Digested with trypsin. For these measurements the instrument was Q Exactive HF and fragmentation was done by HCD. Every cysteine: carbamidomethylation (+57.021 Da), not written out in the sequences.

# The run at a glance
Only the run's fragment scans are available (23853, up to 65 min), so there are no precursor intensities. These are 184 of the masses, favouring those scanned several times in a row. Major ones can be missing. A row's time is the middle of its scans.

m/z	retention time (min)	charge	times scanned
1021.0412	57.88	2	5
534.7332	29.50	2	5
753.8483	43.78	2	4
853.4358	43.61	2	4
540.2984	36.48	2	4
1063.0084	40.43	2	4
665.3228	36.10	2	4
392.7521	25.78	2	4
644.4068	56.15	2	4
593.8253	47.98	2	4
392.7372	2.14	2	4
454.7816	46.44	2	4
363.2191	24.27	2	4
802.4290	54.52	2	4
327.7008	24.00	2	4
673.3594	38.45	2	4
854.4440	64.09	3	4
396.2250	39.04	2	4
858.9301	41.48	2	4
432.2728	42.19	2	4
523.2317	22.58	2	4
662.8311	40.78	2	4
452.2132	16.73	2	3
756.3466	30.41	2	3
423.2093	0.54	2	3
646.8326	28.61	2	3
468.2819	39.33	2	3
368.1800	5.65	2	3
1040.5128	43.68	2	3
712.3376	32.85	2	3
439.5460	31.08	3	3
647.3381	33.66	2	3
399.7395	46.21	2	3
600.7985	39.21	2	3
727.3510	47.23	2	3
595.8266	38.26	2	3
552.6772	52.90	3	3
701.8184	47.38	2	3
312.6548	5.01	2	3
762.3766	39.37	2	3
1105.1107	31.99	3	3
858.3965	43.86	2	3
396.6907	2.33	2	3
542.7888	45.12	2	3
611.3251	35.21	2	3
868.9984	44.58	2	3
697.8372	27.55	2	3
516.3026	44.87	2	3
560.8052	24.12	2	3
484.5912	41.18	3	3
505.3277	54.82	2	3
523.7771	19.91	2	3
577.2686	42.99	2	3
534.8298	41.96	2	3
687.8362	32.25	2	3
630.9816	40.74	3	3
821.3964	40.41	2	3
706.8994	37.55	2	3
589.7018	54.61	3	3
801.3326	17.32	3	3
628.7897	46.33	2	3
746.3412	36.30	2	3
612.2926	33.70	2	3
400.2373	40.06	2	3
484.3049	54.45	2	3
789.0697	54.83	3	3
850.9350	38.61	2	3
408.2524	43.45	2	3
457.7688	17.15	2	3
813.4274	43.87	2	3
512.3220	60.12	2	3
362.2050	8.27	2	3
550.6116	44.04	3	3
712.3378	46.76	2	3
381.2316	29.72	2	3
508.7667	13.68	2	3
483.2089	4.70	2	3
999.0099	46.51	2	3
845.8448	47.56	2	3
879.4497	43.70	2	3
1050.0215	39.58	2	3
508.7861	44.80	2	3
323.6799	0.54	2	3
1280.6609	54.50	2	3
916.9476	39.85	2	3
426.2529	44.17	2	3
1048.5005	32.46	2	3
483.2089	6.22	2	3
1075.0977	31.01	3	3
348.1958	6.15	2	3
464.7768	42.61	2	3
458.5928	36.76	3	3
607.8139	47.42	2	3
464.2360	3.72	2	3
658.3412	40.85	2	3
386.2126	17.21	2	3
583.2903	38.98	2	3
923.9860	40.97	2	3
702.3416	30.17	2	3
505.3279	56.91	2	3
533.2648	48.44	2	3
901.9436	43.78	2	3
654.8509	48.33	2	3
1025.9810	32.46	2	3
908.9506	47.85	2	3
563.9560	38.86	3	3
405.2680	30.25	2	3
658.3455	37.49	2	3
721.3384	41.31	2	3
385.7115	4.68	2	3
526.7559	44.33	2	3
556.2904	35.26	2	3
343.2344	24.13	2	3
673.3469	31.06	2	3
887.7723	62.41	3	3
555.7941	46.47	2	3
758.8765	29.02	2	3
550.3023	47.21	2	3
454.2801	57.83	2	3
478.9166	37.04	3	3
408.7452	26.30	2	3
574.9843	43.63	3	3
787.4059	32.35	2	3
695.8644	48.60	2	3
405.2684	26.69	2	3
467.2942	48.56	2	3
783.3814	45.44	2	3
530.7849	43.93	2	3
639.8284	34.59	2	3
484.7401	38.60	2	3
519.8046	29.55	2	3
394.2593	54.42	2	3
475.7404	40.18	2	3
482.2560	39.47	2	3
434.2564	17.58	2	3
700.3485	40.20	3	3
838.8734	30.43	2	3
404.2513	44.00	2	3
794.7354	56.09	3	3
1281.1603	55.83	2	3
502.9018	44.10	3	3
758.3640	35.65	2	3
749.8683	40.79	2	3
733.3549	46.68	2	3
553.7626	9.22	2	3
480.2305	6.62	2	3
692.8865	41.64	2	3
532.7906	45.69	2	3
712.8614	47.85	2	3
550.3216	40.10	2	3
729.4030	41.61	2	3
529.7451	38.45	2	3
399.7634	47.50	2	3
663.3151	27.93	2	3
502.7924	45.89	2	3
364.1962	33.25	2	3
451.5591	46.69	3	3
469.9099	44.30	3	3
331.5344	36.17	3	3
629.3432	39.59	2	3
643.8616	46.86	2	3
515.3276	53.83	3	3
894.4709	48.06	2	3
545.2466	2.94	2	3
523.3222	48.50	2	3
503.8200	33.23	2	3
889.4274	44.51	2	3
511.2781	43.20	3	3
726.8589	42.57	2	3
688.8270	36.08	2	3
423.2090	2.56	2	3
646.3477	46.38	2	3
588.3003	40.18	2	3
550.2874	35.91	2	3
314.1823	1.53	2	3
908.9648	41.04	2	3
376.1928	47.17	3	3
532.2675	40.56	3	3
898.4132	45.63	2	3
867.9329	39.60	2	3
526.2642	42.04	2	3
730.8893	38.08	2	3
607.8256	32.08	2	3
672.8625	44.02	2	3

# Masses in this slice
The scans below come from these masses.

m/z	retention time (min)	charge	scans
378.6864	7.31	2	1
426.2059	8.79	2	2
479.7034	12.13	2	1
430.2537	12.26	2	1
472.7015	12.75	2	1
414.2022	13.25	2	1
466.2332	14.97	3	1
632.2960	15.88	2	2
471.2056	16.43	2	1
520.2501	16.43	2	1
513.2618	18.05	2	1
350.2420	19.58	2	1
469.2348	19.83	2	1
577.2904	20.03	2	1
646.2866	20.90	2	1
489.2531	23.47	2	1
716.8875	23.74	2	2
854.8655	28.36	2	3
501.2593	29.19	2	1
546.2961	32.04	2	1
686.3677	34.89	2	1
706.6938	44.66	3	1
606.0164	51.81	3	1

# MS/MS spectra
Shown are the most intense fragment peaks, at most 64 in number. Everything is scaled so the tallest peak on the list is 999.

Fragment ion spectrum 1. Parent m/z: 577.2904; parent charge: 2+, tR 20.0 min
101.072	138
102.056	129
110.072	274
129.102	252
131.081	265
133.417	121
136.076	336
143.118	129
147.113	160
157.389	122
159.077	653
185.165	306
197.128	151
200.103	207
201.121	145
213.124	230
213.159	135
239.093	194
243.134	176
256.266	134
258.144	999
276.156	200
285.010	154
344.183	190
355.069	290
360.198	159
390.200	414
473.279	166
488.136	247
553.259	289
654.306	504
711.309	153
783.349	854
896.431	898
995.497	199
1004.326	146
Interpretation: TGVIETYNEK (near certain, 99%)
Marked peaks: imm. E (102.056), y1-H2O (129.102), a2 (131.081), imm. Y (136.076), y1 (147.113), b2 (159.077), VI-CO internal (185.165), VI internal (213.159), IE internal (243.134), b3 (258.144), y2 (276.156), IET internal (344.183), y3 (390.200), y4 (553.259), y5 (654.306), y6 (783.349), y7 (896.431), y8 (995.497)

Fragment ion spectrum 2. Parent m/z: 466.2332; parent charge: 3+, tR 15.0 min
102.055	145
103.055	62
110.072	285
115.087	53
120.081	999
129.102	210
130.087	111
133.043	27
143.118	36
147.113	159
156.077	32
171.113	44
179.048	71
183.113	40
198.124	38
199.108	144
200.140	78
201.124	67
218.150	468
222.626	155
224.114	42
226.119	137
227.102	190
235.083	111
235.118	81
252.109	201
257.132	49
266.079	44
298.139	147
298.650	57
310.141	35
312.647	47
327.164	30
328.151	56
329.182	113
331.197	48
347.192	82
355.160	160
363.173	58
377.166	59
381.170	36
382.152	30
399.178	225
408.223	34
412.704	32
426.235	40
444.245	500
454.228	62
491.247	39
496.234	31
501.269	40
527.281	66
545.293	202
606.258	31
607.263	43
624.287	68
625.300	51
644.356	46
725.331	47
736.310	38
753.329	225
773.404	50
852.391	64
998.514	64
Interpretation: FNHPQEVTPEAK (near certain, 99%)
Marked peaks: imm. E (102.055), imm. H (110.072), imm. F (120.081), y1-H2O (129.102), y1-NH3 (130.087), y1 (147.113), TP-CO internal (171.113), PQ-CO internal (198.124), TP internal (199.108), y2-H2O (200.140), y2-NH3 (201.124), y2 (218.150), y4^2 (222.626), NH-CO internal (224.114), PQ internal (226.119), PE internal (227.102), HP internal (235.118), NH internal (252.109), PEA internal (298.139), TPE-H2O internal (310.141), b5^2 (312.647), TPE internal (328.151), y3-H2O (329.182), y3 (347.192), PQE internal (355.160), b6^2 (377.166), b3-H2O (381.170), b3-NH3 (382.152), b3 (399.178), y4-H2O (426.235), y4 (444.245), PQEV internal (454.228), y9-NH3^2 (491.247), b4 (496.234), y5-H2O (527.281), y5 (545.293), b5-NH3 (607.263), b5 (624.287), y6 (644.356), b6-NH3 (736.310), b6 (753.329), y7 (773.404), b7 (852.391), y9 (998.514)

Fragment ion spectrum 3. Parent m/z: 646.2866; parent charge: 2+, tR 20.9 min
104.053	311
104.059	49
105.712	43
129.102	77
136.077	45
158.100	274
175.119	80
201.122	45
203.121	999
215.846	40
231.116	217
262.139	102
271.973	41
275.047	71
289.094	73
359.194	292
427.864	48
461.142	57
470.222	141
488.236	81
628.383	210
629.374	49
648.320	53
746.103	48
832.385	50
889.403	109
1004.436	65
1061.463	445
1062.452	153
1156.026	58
Interpretation: MVGDGCAIEPDK (near certain, 99%)
Marked peaks: imm. M (104.053), y1-H2O (129.102), a2 (203.121), b2 (231.116), y2 (262.139), y3 (359.194), y4-H2O (470.222), y4 (488.236), y7 (832.385), y8 (889.403), y9 (1004.436), y10 (1061.463)

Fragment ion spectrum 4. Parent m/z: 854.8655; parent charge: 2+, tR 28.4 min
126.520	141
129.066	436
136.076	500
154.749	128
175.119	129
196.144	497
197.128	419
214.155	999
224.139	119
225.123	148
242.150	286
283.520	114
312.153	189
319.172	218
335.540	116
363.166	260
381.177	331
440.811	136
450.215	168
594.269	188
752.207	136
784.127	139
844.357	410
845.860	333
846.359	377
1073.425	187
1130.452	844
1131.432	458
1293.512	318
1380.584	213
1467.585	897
Interpretation: QISSYGNDSYGSMSGR (near certain, 99%)
Marked peaks: imm. Y (136.076), y1 (175.119), a2 (214.155), b2-H2O (224.139), b2-NH3 (225.123), b2 (242.150), b3-NH3 (312.153), y3 (319.172), y4 (450.215), y6 (594.269), y8 (844.357), p-H2O^2 (845.860), p-NH3^2 (846.359), y10 (1073.425), y11 (1130.452), y12 (1293.512), y14 (1467.585)

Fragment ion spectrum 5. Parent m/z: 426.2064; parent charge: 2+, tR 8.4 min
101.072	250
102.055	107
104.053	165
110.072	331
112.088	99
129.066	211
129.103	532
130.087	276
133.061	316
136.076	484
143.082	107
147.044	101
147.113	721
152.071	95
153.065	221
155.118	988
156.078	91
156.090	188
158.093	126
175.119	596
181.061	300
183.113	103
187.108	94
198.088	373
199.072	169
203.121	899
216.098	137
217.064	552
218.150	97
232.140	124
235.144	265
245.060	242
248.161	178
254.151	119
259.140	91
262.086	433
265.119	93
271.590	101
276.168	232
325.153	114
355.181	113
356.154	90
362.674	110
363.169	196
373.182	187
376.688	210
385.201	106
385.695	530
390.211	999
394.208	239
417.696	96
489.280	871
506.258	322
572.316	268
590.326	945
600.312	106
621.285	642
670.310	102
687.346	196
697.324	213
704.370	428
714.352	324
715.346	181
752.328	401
Interpretation: M[Oxidation]NTVNTR (near certain, 99%)
Marked peaks: imm. M (104.053), imm. R-NH3 (112.088), y1-NH3 (158.093), y1 (175.119), b2-CH4SO (198.088), b2-NH3 (245.060), y2-NH3 (259.140), b2 (262.086), y2 (276.168), y3-NH3 (373.182), y3 (390.211), p-CH4SO^2 (394.208), p-NH3^2 (417.696), y4 (489.280), y5-H2O (572.316), y5 (590.326), y6-NH3 (687.346), y6 (704.370)

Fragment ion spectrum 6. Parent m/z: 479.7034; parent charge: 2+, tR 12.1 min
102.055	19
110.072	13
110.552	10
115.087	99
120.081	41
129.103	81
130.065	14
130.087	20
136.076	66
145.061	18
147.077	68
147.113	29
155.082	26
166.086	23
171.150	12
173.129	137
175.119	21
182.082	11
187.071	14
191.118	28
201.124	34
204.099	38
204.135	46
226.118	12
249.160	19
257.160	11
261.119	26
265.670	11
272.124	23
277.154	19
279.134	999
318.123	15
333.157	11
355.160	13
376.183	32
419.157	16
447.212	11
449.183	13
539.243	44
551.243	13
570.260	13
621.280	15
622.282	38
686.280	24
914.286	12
Interpretation: DGVM[Oxidation]YGDGK via the M+1 peak (very likely, 85%)
Marked peaks: y1-H2O (129.103), y1-NH3 (130.087), imm. Y (136.076), a2 (145.061), y1 (147.113), y2 (204.135), y5-H2O^2 (261.119), b3 (272.124), b4-CH4SO (355.160), y4 (376.183), b4 (419.157), y5 (539.243), y6-CH4SO (622.282), y6 (686.280)

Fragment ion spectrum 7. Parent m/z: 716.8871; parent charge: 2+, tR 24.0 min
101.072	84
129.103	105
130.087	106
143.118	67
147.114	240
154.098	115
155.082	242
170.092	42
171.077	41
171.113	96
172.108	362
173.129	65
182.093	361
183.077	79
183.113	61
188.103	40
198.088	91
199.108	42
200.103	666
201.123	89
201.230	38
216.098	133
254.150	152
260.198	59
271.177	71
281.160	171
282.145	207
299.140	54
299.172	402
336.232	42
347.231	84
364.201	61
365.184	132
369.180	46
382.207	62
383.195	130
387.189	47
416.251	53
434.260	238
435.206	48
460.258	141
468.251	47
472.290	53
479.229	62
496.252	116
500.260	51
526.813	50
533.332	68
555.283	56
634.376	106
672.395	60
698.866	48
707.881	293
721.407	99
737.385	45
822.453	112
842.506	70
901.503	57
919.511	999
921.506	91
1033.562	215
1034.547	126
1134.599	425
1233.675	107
Interpretation: QAVTNPTSTVSSIK (near certain, 99%)
Marked peaks: a1 (101.072), y1-H2O (129.103), y1-NH3 (130.087), AV-CO internal (143.118), y1 (147.114), AV internal (171.113), a2 (172.108), VT-CO internal (173.129), b2-H2O (182.093), b2-NH3 (183.077), VT-H2O internal (183.113), TN-CO internal (188.103), TN-H2O internal (198.088), PT internal (199.108), b2 (200.103), VT internal (201.123), TN internal (216.098), y2 (260.198), a3 (271.177), b3-H2O (281.160), b3-NH3 (282.145), b3 (299.172), y3 (347.231), b4-H2O (382.207), b4-NH3 (383.195), PTST internal (387.189), y4-H2O (416.251), y4 (434.260), y9^2 (460.258), b5-H2O (496.252), y5 (533.332), y6 (634.376), p-H2O^2 (707.881), y7 (721.407), y8 (822.453), y9-H2O (901.503), y9 (919.511), y10 (1033.562), y11 (1134.599), y12 (1233.675)

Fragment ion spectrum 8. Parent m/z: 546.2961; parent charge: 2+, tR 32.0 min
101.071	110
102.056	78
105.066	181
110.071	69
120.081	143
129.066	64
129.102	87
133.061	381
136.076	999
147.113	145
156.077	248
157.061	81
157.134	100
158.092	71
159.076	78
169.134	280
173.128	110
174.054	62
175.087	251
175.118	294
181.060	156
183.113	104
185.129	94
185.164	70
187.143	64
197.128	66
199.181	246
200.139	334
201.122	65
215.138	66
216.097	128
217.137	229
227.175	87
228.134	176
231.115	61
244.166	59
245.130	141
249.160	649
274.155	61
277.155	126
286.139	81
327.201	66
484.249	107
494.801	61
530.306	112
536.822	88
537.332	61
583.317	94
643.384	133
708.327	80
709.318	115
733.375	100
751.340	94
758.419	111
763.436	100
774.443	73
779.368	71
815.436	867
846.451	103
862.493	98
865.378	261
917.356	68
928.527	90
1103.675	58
Interpretation: YIGDIIQNR (near certain, 99%)
Marked peaks: imm. Q (101.071), imm. Y (136.076), y1-NH3 (158.092), y1 (175.118), a2 (249.160), b2 (277.155), IGD internal (286.139), y4 (530.306), y5 (643.384), y6 (758.419), y7 (815.436), y8 (928.527)

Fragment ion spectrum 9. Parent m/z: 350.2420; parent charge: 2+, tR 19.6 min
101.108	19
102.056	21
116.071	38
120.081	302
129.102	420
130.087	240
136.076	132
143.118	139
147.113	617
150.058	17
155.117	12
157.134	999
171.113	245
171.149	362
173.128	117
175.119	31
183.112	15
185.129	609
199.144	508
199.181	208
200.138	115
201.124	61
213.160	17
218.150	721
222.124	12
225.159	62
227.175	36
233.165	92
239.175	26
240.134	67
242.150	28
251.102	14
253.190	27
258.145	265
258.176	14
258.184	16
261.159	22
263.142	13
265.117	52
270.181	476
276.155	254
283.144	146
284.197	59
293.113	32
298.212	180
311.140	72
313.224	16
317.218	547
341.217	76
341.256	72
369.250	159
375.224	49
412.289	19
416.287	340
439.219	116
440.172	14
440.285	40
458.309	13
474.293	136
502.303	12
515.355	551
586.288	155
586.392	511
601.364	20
Interpretation: LAVVVAK (near certain, 99%)
Marked peaks: imm. K (101.108), y1-H2O (129.102), y1-NH3 (130.087), AV-CO internal (143.118), y1 (147.113), a2 (157.134), AV internal (171.113), VV-CO internal (171.149), b2 (185.129), VV internal (199.144), y2-H2O (200.138), y2-NH3 (201.124), y2 (218.150), y5^2 (258.184), AVV internal (270.181), b3 (284.197), VVV internal (298.212), y3 (317.218), AVVV internal (369.250), y4 (416.287), y5 (515.355), y6 (586.392)

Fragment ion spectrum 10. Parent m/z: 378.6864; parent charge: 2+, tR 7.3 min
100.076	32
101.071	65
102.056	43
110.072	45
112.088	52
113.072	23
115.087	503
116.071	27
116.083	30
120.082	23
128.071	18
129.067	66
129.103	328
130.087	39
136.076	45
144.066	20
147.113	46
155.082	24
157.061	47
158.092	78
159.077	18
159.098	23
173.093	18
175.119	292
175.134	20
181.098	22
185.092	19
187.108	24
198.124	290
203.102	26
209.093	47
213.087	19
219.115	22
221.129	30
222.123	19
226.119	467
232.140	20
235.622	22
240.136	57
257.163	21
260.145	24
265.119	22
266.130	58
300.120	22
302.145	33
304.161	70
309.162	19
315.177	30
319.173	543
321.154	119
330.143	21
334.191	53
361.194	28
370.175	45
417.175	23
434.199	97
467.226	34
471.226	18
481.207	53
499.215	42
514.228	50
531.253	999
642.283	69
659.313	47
Interpretation: PQPDSGR (near certain, 99%)
Marked peaks: imm. Q (101.071), imm. R-NH3 (112.088), y1-NH3 (158.092), y1 (175.119), PD-CO internal (185.092), a2 (198.124), b2-NH3 (209.093), PD internal (213.087), b2 (226.119), y2 (232.140), y5^2 (266.130), PDS internal (300.120), y3-NH3 (302.145), y3 (319.173), y6-H2O^2 (321.154), p-NH3^2 (370.175), y4-NH3 (417.175), y4 (434.199), y5-NH3 (514.228), y5 (531.253), y6-NH3 (642.283), y6 (659.313)

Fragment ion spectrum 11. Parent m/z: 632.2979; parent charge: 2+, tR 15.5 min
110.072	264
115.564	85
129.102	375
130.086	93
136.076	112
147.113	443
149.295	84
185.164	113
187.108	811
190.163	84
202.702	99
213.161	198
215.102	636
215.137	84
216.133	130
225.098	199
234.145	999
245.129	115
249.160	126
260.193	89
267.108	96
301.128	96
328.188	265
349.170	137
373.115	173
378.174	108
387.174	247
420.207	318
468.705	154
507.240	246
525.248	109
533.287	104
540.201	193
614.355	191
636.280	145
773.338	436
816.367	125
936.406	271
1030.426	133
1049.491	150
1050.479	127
Interpretation: DVLYHETGDSK (near certain, 99%)
Marked peaks: imm. H (110.072), y1-H2O (129.102), y1-NH3 (130.086), imm. Y (136.076), y1 (147.113), VL-CO internal (185.164), a2 (187.108), VL internal (213.161), b2 (215.102), y2-H2O (216.133), y2 (234.145), HE internal (267.108), YH internal (301.128), b3 (328.188), y3 (349.170), y7-H2O^2 (378.174), y7^2 (387.174), y8^2 (468.705), y5 (507.240), y9^2 (525.248), y6 (636.280), y7 (773.338), y8 (936.406), y9 (1049.491)

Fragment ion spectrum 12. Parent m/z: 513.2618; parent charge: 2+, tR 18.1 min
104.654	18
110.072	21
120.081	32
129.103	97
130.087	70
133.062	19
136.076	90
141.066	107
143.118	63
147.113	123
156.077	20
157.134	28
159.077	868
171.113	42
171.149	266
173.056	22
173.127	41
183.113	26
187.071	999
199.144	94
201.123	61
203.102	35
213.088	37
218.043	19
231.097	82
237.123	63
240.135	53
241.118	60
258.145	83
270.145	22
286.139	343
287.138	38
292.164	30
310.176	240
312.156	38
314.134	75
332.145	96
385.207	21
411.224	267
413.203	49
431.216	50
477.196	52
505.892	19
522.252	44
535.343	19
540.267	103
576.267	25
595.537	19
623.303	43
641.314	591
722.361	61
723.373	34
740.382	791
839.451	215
Interpretation: DAVVTETYK (near certain, 99%)
Marked peaks: y1-H2O (129.103), y1-NH3 (130.087), imm. Y (136.076), AV-CO internal (143.118), y1 (147.113), a2 (159.077), AV internal (171.113), VV-CO internal (171.149), VT-CO internal (173.127), VT-H2O internal (183.113), b2 (187.071), VV internal (199.144), VT internal (201.123), TE-CO internal (203.102), TE-H2O internal (213.088), TE internal (231.097), a3 (258.145), b3 (286.139), y2-H2O (292.164), y2 (310.176), y5-H2O^2 (312.156), TET-H2O internal (314.134), TET internal (332.145), b4 (385.207), y3 (411.224), VTET internal (431.216), y4-H2O (522.252), y4 (540.267), y5-H2O (623.303), y5 (641.314), y6 (740.382), y7 (839.451)

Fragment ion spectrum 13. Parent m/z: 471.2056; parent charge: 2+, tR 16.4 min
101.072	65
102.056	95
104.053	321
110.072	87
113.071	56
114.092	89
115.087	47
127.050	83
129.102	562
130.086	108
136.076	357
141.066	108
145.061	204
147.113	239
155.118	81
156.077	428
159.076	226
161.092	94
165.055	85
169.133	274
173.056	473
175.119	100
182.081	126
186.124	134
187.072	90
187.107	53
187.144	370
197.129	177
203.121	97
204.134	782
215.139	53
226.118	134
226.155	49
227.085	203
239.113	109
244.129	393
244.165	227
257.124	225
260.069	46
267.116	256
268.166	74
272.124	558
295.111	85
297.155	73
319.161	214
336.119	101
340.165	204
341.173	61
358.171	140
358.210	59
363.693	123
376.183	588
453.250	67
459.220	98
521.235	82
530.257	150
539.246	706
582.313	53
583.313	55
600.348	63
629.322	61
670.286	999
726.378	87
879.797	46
Interpretation: DGVMYGDGK (near certain, 99%)
Marked peaks: imm. M (104.053), y1-H2O (129.102), y1-NH3 (130.086), imm. Y (136.076), a2 (145.061), y1 (147.113), b2 (173.056), y2-H2O (186.124), y2-NH3 (187.107), y2 (204.134), a3 (244.129), MY-CO internal (267.116), b3 (272.124), MY internal (295.111), y3 (319.161), YGD internal (336.119), y4-H2O (358.171), y4 (376.183), y5-H2O (521.235), y5 (539.246), y6 (670.286)

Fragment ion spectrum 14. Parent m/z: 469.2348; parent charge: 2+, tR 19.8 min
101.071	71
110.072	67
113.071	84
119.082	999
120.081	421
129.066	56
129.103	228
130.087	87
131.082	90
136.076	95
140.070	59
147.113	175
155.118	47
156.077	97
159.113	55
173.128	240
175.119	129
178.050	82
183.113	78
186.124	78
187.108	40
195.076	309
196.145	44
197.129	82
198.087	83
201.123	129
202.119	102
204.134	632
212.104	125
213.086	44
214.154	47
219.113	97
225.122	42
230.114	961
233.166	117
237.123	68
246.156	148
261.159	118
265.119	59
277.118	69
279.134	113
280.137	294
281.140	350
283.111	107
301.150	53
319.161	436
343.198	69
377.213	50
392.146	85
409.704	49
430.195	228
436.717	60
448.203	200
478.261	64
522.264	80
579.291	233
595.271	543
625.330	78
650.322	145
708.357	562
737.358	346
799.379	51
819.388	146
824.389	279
Interpretation: TQIFEDGK (near certain, 99%)
Marked peaks: imm. Q (101.071), imm. F (120.081), y1-H2O (129.103), y1-NH3 (130.087), y1 (147.113), y2-H2O (186.124), y2-NH3 (187.108), a2 (202.119), y2 (204.134), b2-H2O (212.104), b2-NH3 (213.086), b2 (230.114), IF-CO internal (233.166), IF internal (261.159), FE internal (277.118), y3-H2O (301.150), y3 (319.161), b3 (343.198), FED internal (392.146), y7-H2O^2 (409.704), y4-H2O (430.195), y4 (448.203), y5 (595.271), y6 (708.357), y7-NH3 (819.388)

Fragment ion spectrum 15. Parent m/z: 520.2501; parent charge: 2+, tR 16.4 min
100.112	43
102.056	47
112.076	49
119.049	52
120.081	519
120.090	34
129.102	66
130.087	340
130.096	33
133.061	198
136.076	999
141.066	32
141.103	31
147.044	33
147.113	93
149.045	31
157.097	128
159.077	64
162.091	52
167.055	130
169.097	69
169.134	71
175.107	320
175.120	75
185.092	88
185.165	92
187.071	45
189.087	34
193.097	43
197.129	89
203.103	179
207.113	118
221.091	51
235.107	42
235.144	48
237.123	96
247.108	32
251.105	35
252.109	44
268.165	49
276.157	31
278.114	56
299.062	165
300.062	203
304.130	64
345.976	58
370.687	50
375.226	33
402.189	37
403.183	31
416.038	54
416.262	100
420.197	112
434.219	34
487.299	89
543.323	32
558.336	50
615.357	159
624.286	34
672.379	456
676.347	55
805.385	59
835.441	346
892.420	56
Interpretation: FSETAEVEK (near certain, 99%)
Marked peaks: imm. E (102.056), imm. F (120.081), y1-H2O (129.102), y1-NH3 (130.087), y1 (147.113), a2 (207.113), b2 (235.107), y2 (276.157), y3 (375.226), y6 (676.347), y7 (805.385), y8 (892.420)

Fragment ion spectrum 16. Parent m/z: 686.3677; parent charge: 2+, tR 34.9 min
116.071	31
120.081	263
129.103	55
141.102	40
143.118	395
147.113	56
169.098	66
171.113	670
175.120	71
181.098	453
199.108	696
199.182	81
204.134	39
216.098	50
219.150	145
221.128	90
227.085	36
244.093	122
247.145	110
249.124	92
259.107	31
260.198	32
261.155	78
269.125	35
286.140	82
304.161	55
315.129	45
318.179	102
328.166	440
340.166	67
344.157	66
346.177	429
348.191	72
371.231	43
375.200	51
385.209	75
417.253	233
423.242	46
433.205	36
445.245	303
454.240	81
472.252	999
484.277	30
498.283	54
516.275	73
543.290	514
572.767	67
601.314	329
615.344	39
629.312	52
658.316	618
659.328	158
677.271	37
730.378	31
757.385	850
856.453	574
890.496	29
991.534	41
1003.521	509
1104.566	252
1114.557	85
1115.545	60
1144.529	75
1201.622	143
Interpretation: AVPTFVVDAPGGGGK (near certain, 99%)
Marked peaks: imm. F (120.081), y1-H2O (129.103), AP-CO internal (141.102), a2 (143.118), y1 (147.113), AP internal (169.098), b2 (171.113), PT-H2O internal (181.098), PT internal (199.108), y2 (204.134), FV-CO internal (219.150), TF-CO internal (221.128), FV internal (247.145), TF internal (249.124), y3 (261.155), PGGG internal (269.125), VDA internal (286.140), y4 (318.179), PTF-H2O internal (328.166), PTF internal (346.177), TFV internal (348.191), y5 (375.200), VVDA internal (385.209), VPTF internal (445.245), y6 (472.252), y7 (543.290), y13^2 (601.314), y8 (658.316), y9 (757.385), y10 (856.453), y11 (1003.521), y12 (1104.566), y13 (1201.622)

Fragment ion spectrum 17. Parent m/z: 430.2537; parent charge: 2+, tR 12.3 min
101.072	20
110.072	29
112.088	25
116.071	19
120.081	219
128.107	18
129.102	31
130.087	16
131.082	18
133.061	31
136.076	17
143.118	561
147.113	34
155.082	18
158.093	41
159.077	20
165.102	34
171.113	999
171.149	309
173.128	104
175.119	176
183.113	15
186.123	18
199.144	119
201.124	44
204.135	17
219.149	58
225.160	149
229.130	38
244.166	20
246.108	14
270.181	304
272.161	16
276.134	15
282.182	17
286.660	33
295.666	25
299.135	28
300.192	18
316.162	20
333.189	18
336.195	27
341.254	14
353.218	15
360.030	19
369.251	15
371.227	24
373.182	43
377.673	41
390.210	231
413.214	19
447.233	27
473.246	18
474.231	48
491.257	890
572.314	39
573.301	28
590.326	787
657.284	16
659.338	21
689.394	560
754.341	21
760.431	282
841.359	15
Interpretation: VAVVTGSAR (near certain, 99%)
Marked peaks: imm. R-NH3 (112.088), TG-CO internal (131.082), a2 (143.118), y1-NH3 (158.093), TG internal (159.077), b2 (171.113), VV-CO internal (171.149), VT-CO internal (173.128), y1 (175.119), VT-H2O internal (183.113), VV internal (199.144), VT internal (201.124), y2-NH3 (229.130), TGS internal (246.108), b3 (270.181), VVT-H2O internal (282.182), y6-H2O^2 (286.660), y6^2 (295.666), VVT internal (300.192), y3-NH3 (316.162), y3 (333.189), y7-H2O^2 (336.195), a4 (341.254), b4 (369.251), AVVT internal (371.227), y4-NH3 (373.182), y4 (390.210), y5-H2O (473.246), y5-NH3 (474.231), y5 (491.257), y6-H2O (572.314), y6-NH3 (573.301), y6 (590.326), y7 (689.394), y8 (760.431)

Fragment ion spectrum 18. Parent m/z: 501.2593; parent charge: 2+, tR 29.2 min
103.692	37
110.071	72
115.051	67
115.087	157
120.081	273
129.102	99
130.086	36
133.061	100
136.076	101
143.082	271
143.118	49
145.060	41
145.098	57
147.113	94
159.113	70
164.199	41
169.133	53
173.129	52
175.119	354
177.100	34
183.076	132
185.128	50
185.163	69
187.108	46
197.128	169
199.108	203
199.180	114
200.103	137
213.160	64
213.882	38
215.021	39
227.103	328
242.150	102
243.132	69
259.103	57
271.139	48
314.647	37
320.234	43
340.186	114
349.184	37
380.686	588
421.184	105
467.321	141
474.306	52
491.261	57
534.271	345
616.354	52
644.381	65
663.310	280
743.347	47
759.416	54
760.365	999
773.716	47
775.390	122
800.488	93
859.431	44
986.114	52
Interpretation: AAVPEIMDR (near certain, 99%)
Marked peaks: a2 (115.087), b2 (143.082), VP-CO internal (169.133), y1 (175.119), VP internal (197.128), PE-CO internal (199.108), PE internal (227.103), b3 (242.150), EI internal (243.132), PEI internal (340.186), y6^2 (380.686), y3 (421.184), y4 (534.271), y5 (663.310), y6-NH3 (743.347), y6 (760.365), y7 (859.431)

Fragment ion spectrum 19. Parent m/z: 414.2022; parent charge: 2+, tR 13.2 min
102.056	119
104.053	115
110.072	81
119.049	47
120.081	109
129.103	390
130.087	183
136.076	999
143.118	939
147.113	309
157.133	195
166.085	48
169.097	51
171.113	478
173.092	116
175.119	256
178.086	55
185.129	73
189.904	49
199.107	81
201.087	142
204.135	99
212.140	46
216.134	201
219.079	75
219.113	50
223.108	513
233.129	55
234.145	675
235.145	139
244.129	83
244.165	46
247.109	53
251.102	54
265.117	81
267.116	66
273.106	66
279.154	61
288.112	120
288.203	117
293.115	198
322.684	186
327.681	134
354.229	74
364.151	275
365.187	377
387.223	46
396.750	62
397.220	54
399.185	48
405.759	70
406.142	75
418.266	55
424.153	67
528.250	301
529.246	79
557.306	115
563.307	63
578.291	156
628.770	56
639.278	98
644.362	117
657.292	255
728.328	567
Interpretation: VAEYMSK (near certain, 99%)
Marked peaks: imm. E (102.056), imm. M (104.053), y1-H2O (129.103), y1-NH3 (130.087), imm. Y (136.076), a2 (143.118), y1 (147.113), b2 (171.113), AE-CO internal (173.092), AE internal (201.087), y2-H2O (216.134), MS internal (219.079), y2 (234.145), EY-CO internal (265.117), EY internal (293.115), AEY internal (364.151), y3 (365.187), EYM-H2O internal (406.142), EYM internal (424.153), y4 (528.250), y5-H2O (639.278), y5 (657.292), y6 (728.328)

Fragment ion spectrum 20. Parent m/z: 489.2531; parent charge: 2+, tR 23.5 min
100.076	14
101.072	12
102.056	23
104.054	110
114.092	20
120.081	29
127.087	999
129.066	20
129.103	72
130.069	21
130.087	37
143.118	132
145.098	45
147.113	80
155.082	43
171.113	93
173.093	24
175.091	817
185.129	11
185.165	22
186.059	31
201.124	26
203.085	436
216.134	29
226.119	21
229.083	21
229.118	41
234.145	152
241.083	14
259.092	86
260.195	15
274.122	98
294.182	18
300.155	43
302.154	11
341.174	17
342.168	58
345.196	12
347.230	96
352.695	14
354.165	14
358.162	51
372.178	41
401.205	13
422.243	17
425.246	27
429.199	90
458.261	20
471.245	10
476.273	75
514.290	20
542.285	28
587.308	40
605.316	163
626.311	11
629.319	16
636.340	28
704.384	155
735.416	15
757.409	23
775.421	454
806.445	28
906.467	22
Interpretation: AMAVEELSK (near certain, 99%)
Marked peaks: imm. E (102.056), imm. M (104.054), y1-H2O (129.103), y1-NH3 (130.087), AV-CO internal (143.118), y1 (147.113), AV internal (171.113), a2 (175.091), LS internal (201.124), b2 (203.085), y2-H2O (216.134), VE internal (229.118), y2 (234.145), EE-H2O internal (241.083), EE internal (259.092), b3 (274.122), AVE internal (300.155), MAV internal (302.154), y3 (347.230), y6^2 (352.695), EEL-H2O internal (354.165), VEE internal (358.162), EEL internal (372.178), AVEE internal (429.199), y4-H2O (458.261), VEEL internal (471.245), y4 (476.273), y5-H2O (587.308), y5 (605.316), y6 (704.384), y7-H2O (757.409), y7 (775.421), y8 (906.467)

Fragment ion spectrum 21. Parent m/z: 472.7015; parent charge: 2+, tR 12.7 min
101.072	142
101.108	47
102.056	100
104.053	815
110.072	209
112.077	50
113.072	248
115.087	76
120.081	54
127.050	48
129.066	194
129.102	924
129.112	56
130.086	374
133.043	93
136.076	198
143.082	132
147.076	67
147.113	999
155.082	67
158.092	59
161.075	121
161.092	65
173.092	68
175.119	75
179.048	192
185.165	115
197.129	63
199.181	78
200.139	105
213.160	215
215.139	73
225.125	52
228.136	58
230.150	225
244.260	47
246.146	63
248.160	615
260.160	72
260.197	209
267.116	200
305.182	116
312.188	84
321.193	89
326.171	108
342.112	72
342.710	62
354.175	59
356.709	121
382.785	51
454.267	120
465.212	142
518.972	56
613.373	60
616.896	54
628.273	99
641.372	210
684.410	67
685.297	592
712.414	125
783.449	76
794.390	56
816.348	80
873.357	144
Interpretation: AGMGYCGTK (near certain, 99%)
Marked peaks: a2 (101.072), imm. K (101.108), imm. M (104.053), b2 (129.066), y1-H2O (129.102), y1-NH3 (130.086), imm. C(cam) (133.043), imm. Y (136.076), y1 (147.113), y2-H2O (230.150), y2 (248.160), y3 (305.182), y4 (465.212), y5 (628.273), y6 (685.297), y8 (873.357)

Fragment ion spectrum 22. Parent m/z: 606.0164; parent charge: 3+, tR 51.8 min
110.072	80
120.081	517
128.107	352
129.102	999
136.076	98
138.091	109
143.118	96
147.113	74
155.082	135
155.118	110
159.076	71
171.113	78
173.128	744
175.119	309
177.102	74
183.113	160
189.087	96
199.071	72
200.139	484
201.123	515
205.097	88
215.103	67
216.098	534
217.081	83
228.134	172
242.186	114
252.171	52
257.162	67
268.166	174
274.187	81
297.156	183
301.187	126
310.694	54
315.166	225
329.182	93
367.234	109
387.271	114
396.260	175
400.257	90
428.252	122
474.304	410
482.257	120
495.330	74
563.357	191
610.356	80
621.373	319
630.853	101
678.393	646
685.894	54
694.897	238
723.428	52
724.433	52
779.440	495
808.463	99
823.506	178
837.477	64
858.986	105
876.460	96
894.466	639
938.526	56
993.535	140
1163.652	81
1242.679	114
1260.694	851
Interpretation: VTNIKPGLVDTGFSLVR (near certain, 99%)
Marked peaks: imm. F (120.081), GL-CO internal (143.118), PG internal (155.082), TG internal (159.076), GL internal (171.113), a2 (173.128), y1 (175.119), GF-CO internal (177.102), b2-H2O (183.113), DT-CO internal (189.087), DT-H2O internal (199.071), NI-CO internal (200.139), b2 (201.123), GF internal (205.097), VD internal (215.103), TN internal (216.098), DT internal (217.081), NI internal (228.134), IK internal (242.186), y2-NH3 (257.162), PGL internal (268.166), y2 (274.187), b3-H2O (297.156), b3 (315.166), TNI internal (329.182), PGLV internal (367.234), y3 (387.271), IKPG internal (396.260), a4 (400.257), b4 (428.252), y4 (474.304), PGLVD internal (482.257), y5 (621.373), y12^2 (630.853), y6 (678.393), y13-H2O^2 (685.894), y13^2 (694.897), y7 (779.440), y15^2 (808.463), b8 (823.506), y16^2 (858.986), y8-H2O (876.460), y8 (894.466), y9 (993.535), y11 (1163.652), y12-H2O (1242.679), y12 (1260.694)

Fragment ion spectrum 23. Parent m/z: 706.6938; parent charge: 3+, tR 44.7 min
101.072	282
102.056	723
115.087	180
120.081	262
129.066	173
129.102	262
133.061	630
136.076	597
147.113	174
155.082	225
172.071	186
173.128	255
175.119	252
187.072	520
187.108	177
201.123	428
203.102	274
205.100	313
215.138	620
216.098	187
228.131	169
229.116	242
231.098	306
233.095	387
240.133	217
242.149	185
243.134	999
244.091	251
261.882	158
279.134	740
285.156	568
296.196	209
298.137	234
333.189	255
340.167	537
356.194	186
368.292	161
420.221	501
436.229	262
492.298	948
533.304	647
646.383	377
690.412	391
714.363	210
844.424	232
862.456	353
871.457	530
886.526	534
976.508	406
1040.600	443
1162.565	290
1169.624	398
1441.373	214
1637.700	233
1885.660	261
Interpretation: VTLQGNTEIGENSEILSGTR (very likely, 90%)
Marked peaks: imm. Q (101.072), imm. E (102.056), a2 (173.128), y1 (175.119), b2 (201.123), b3-H2O (296.196), y3 (333.189), y4 (420.221), y5 (533.304), y6 (646.383), y8 (862.456), y9 (976.508), y11 (1162.565)

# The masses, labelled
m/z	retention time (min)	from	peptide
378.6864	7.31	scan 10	PQPDSGR
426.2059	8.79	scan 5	M[Oxidation]NTVNTR
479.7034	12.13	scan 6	DGVM[Oxidation]YGDGK via the M+1 peak
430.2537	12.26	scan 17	VAVVTGSAR
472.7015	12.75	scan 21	AGMGYCGTK
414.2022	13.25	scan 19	VAEYMSK
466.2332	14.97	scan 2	FNHPQEVTPEAK
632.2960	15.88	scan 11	DVLYHETGDSK
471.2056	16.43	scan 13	DGVMYGDGK
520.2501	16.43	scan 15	FSETAEVEK
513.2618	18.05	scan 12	DAVVTETYK
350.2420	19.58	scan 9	LAVVVAK
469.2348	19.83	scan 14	TQIFEDGK
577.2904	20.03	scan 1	TGVIETYNEK
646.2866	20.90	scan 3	MVGDGCAIEPDK
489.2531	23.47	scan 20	AMAVEELSK
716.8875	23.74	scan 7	QAVTNPTSTVSSIK
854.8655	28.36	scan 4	QISSYGNDSYGSMSGR
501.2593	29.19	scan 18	AAVPEIMDR
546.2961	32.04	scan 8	YIGDIIQNR
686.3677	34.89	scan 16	AVPTFVVDAPGGGGK
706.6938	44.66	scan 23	VTLQGNTEIGENSEILSGTR
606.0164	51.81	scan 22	VTNIKPGLVDTGFSLVR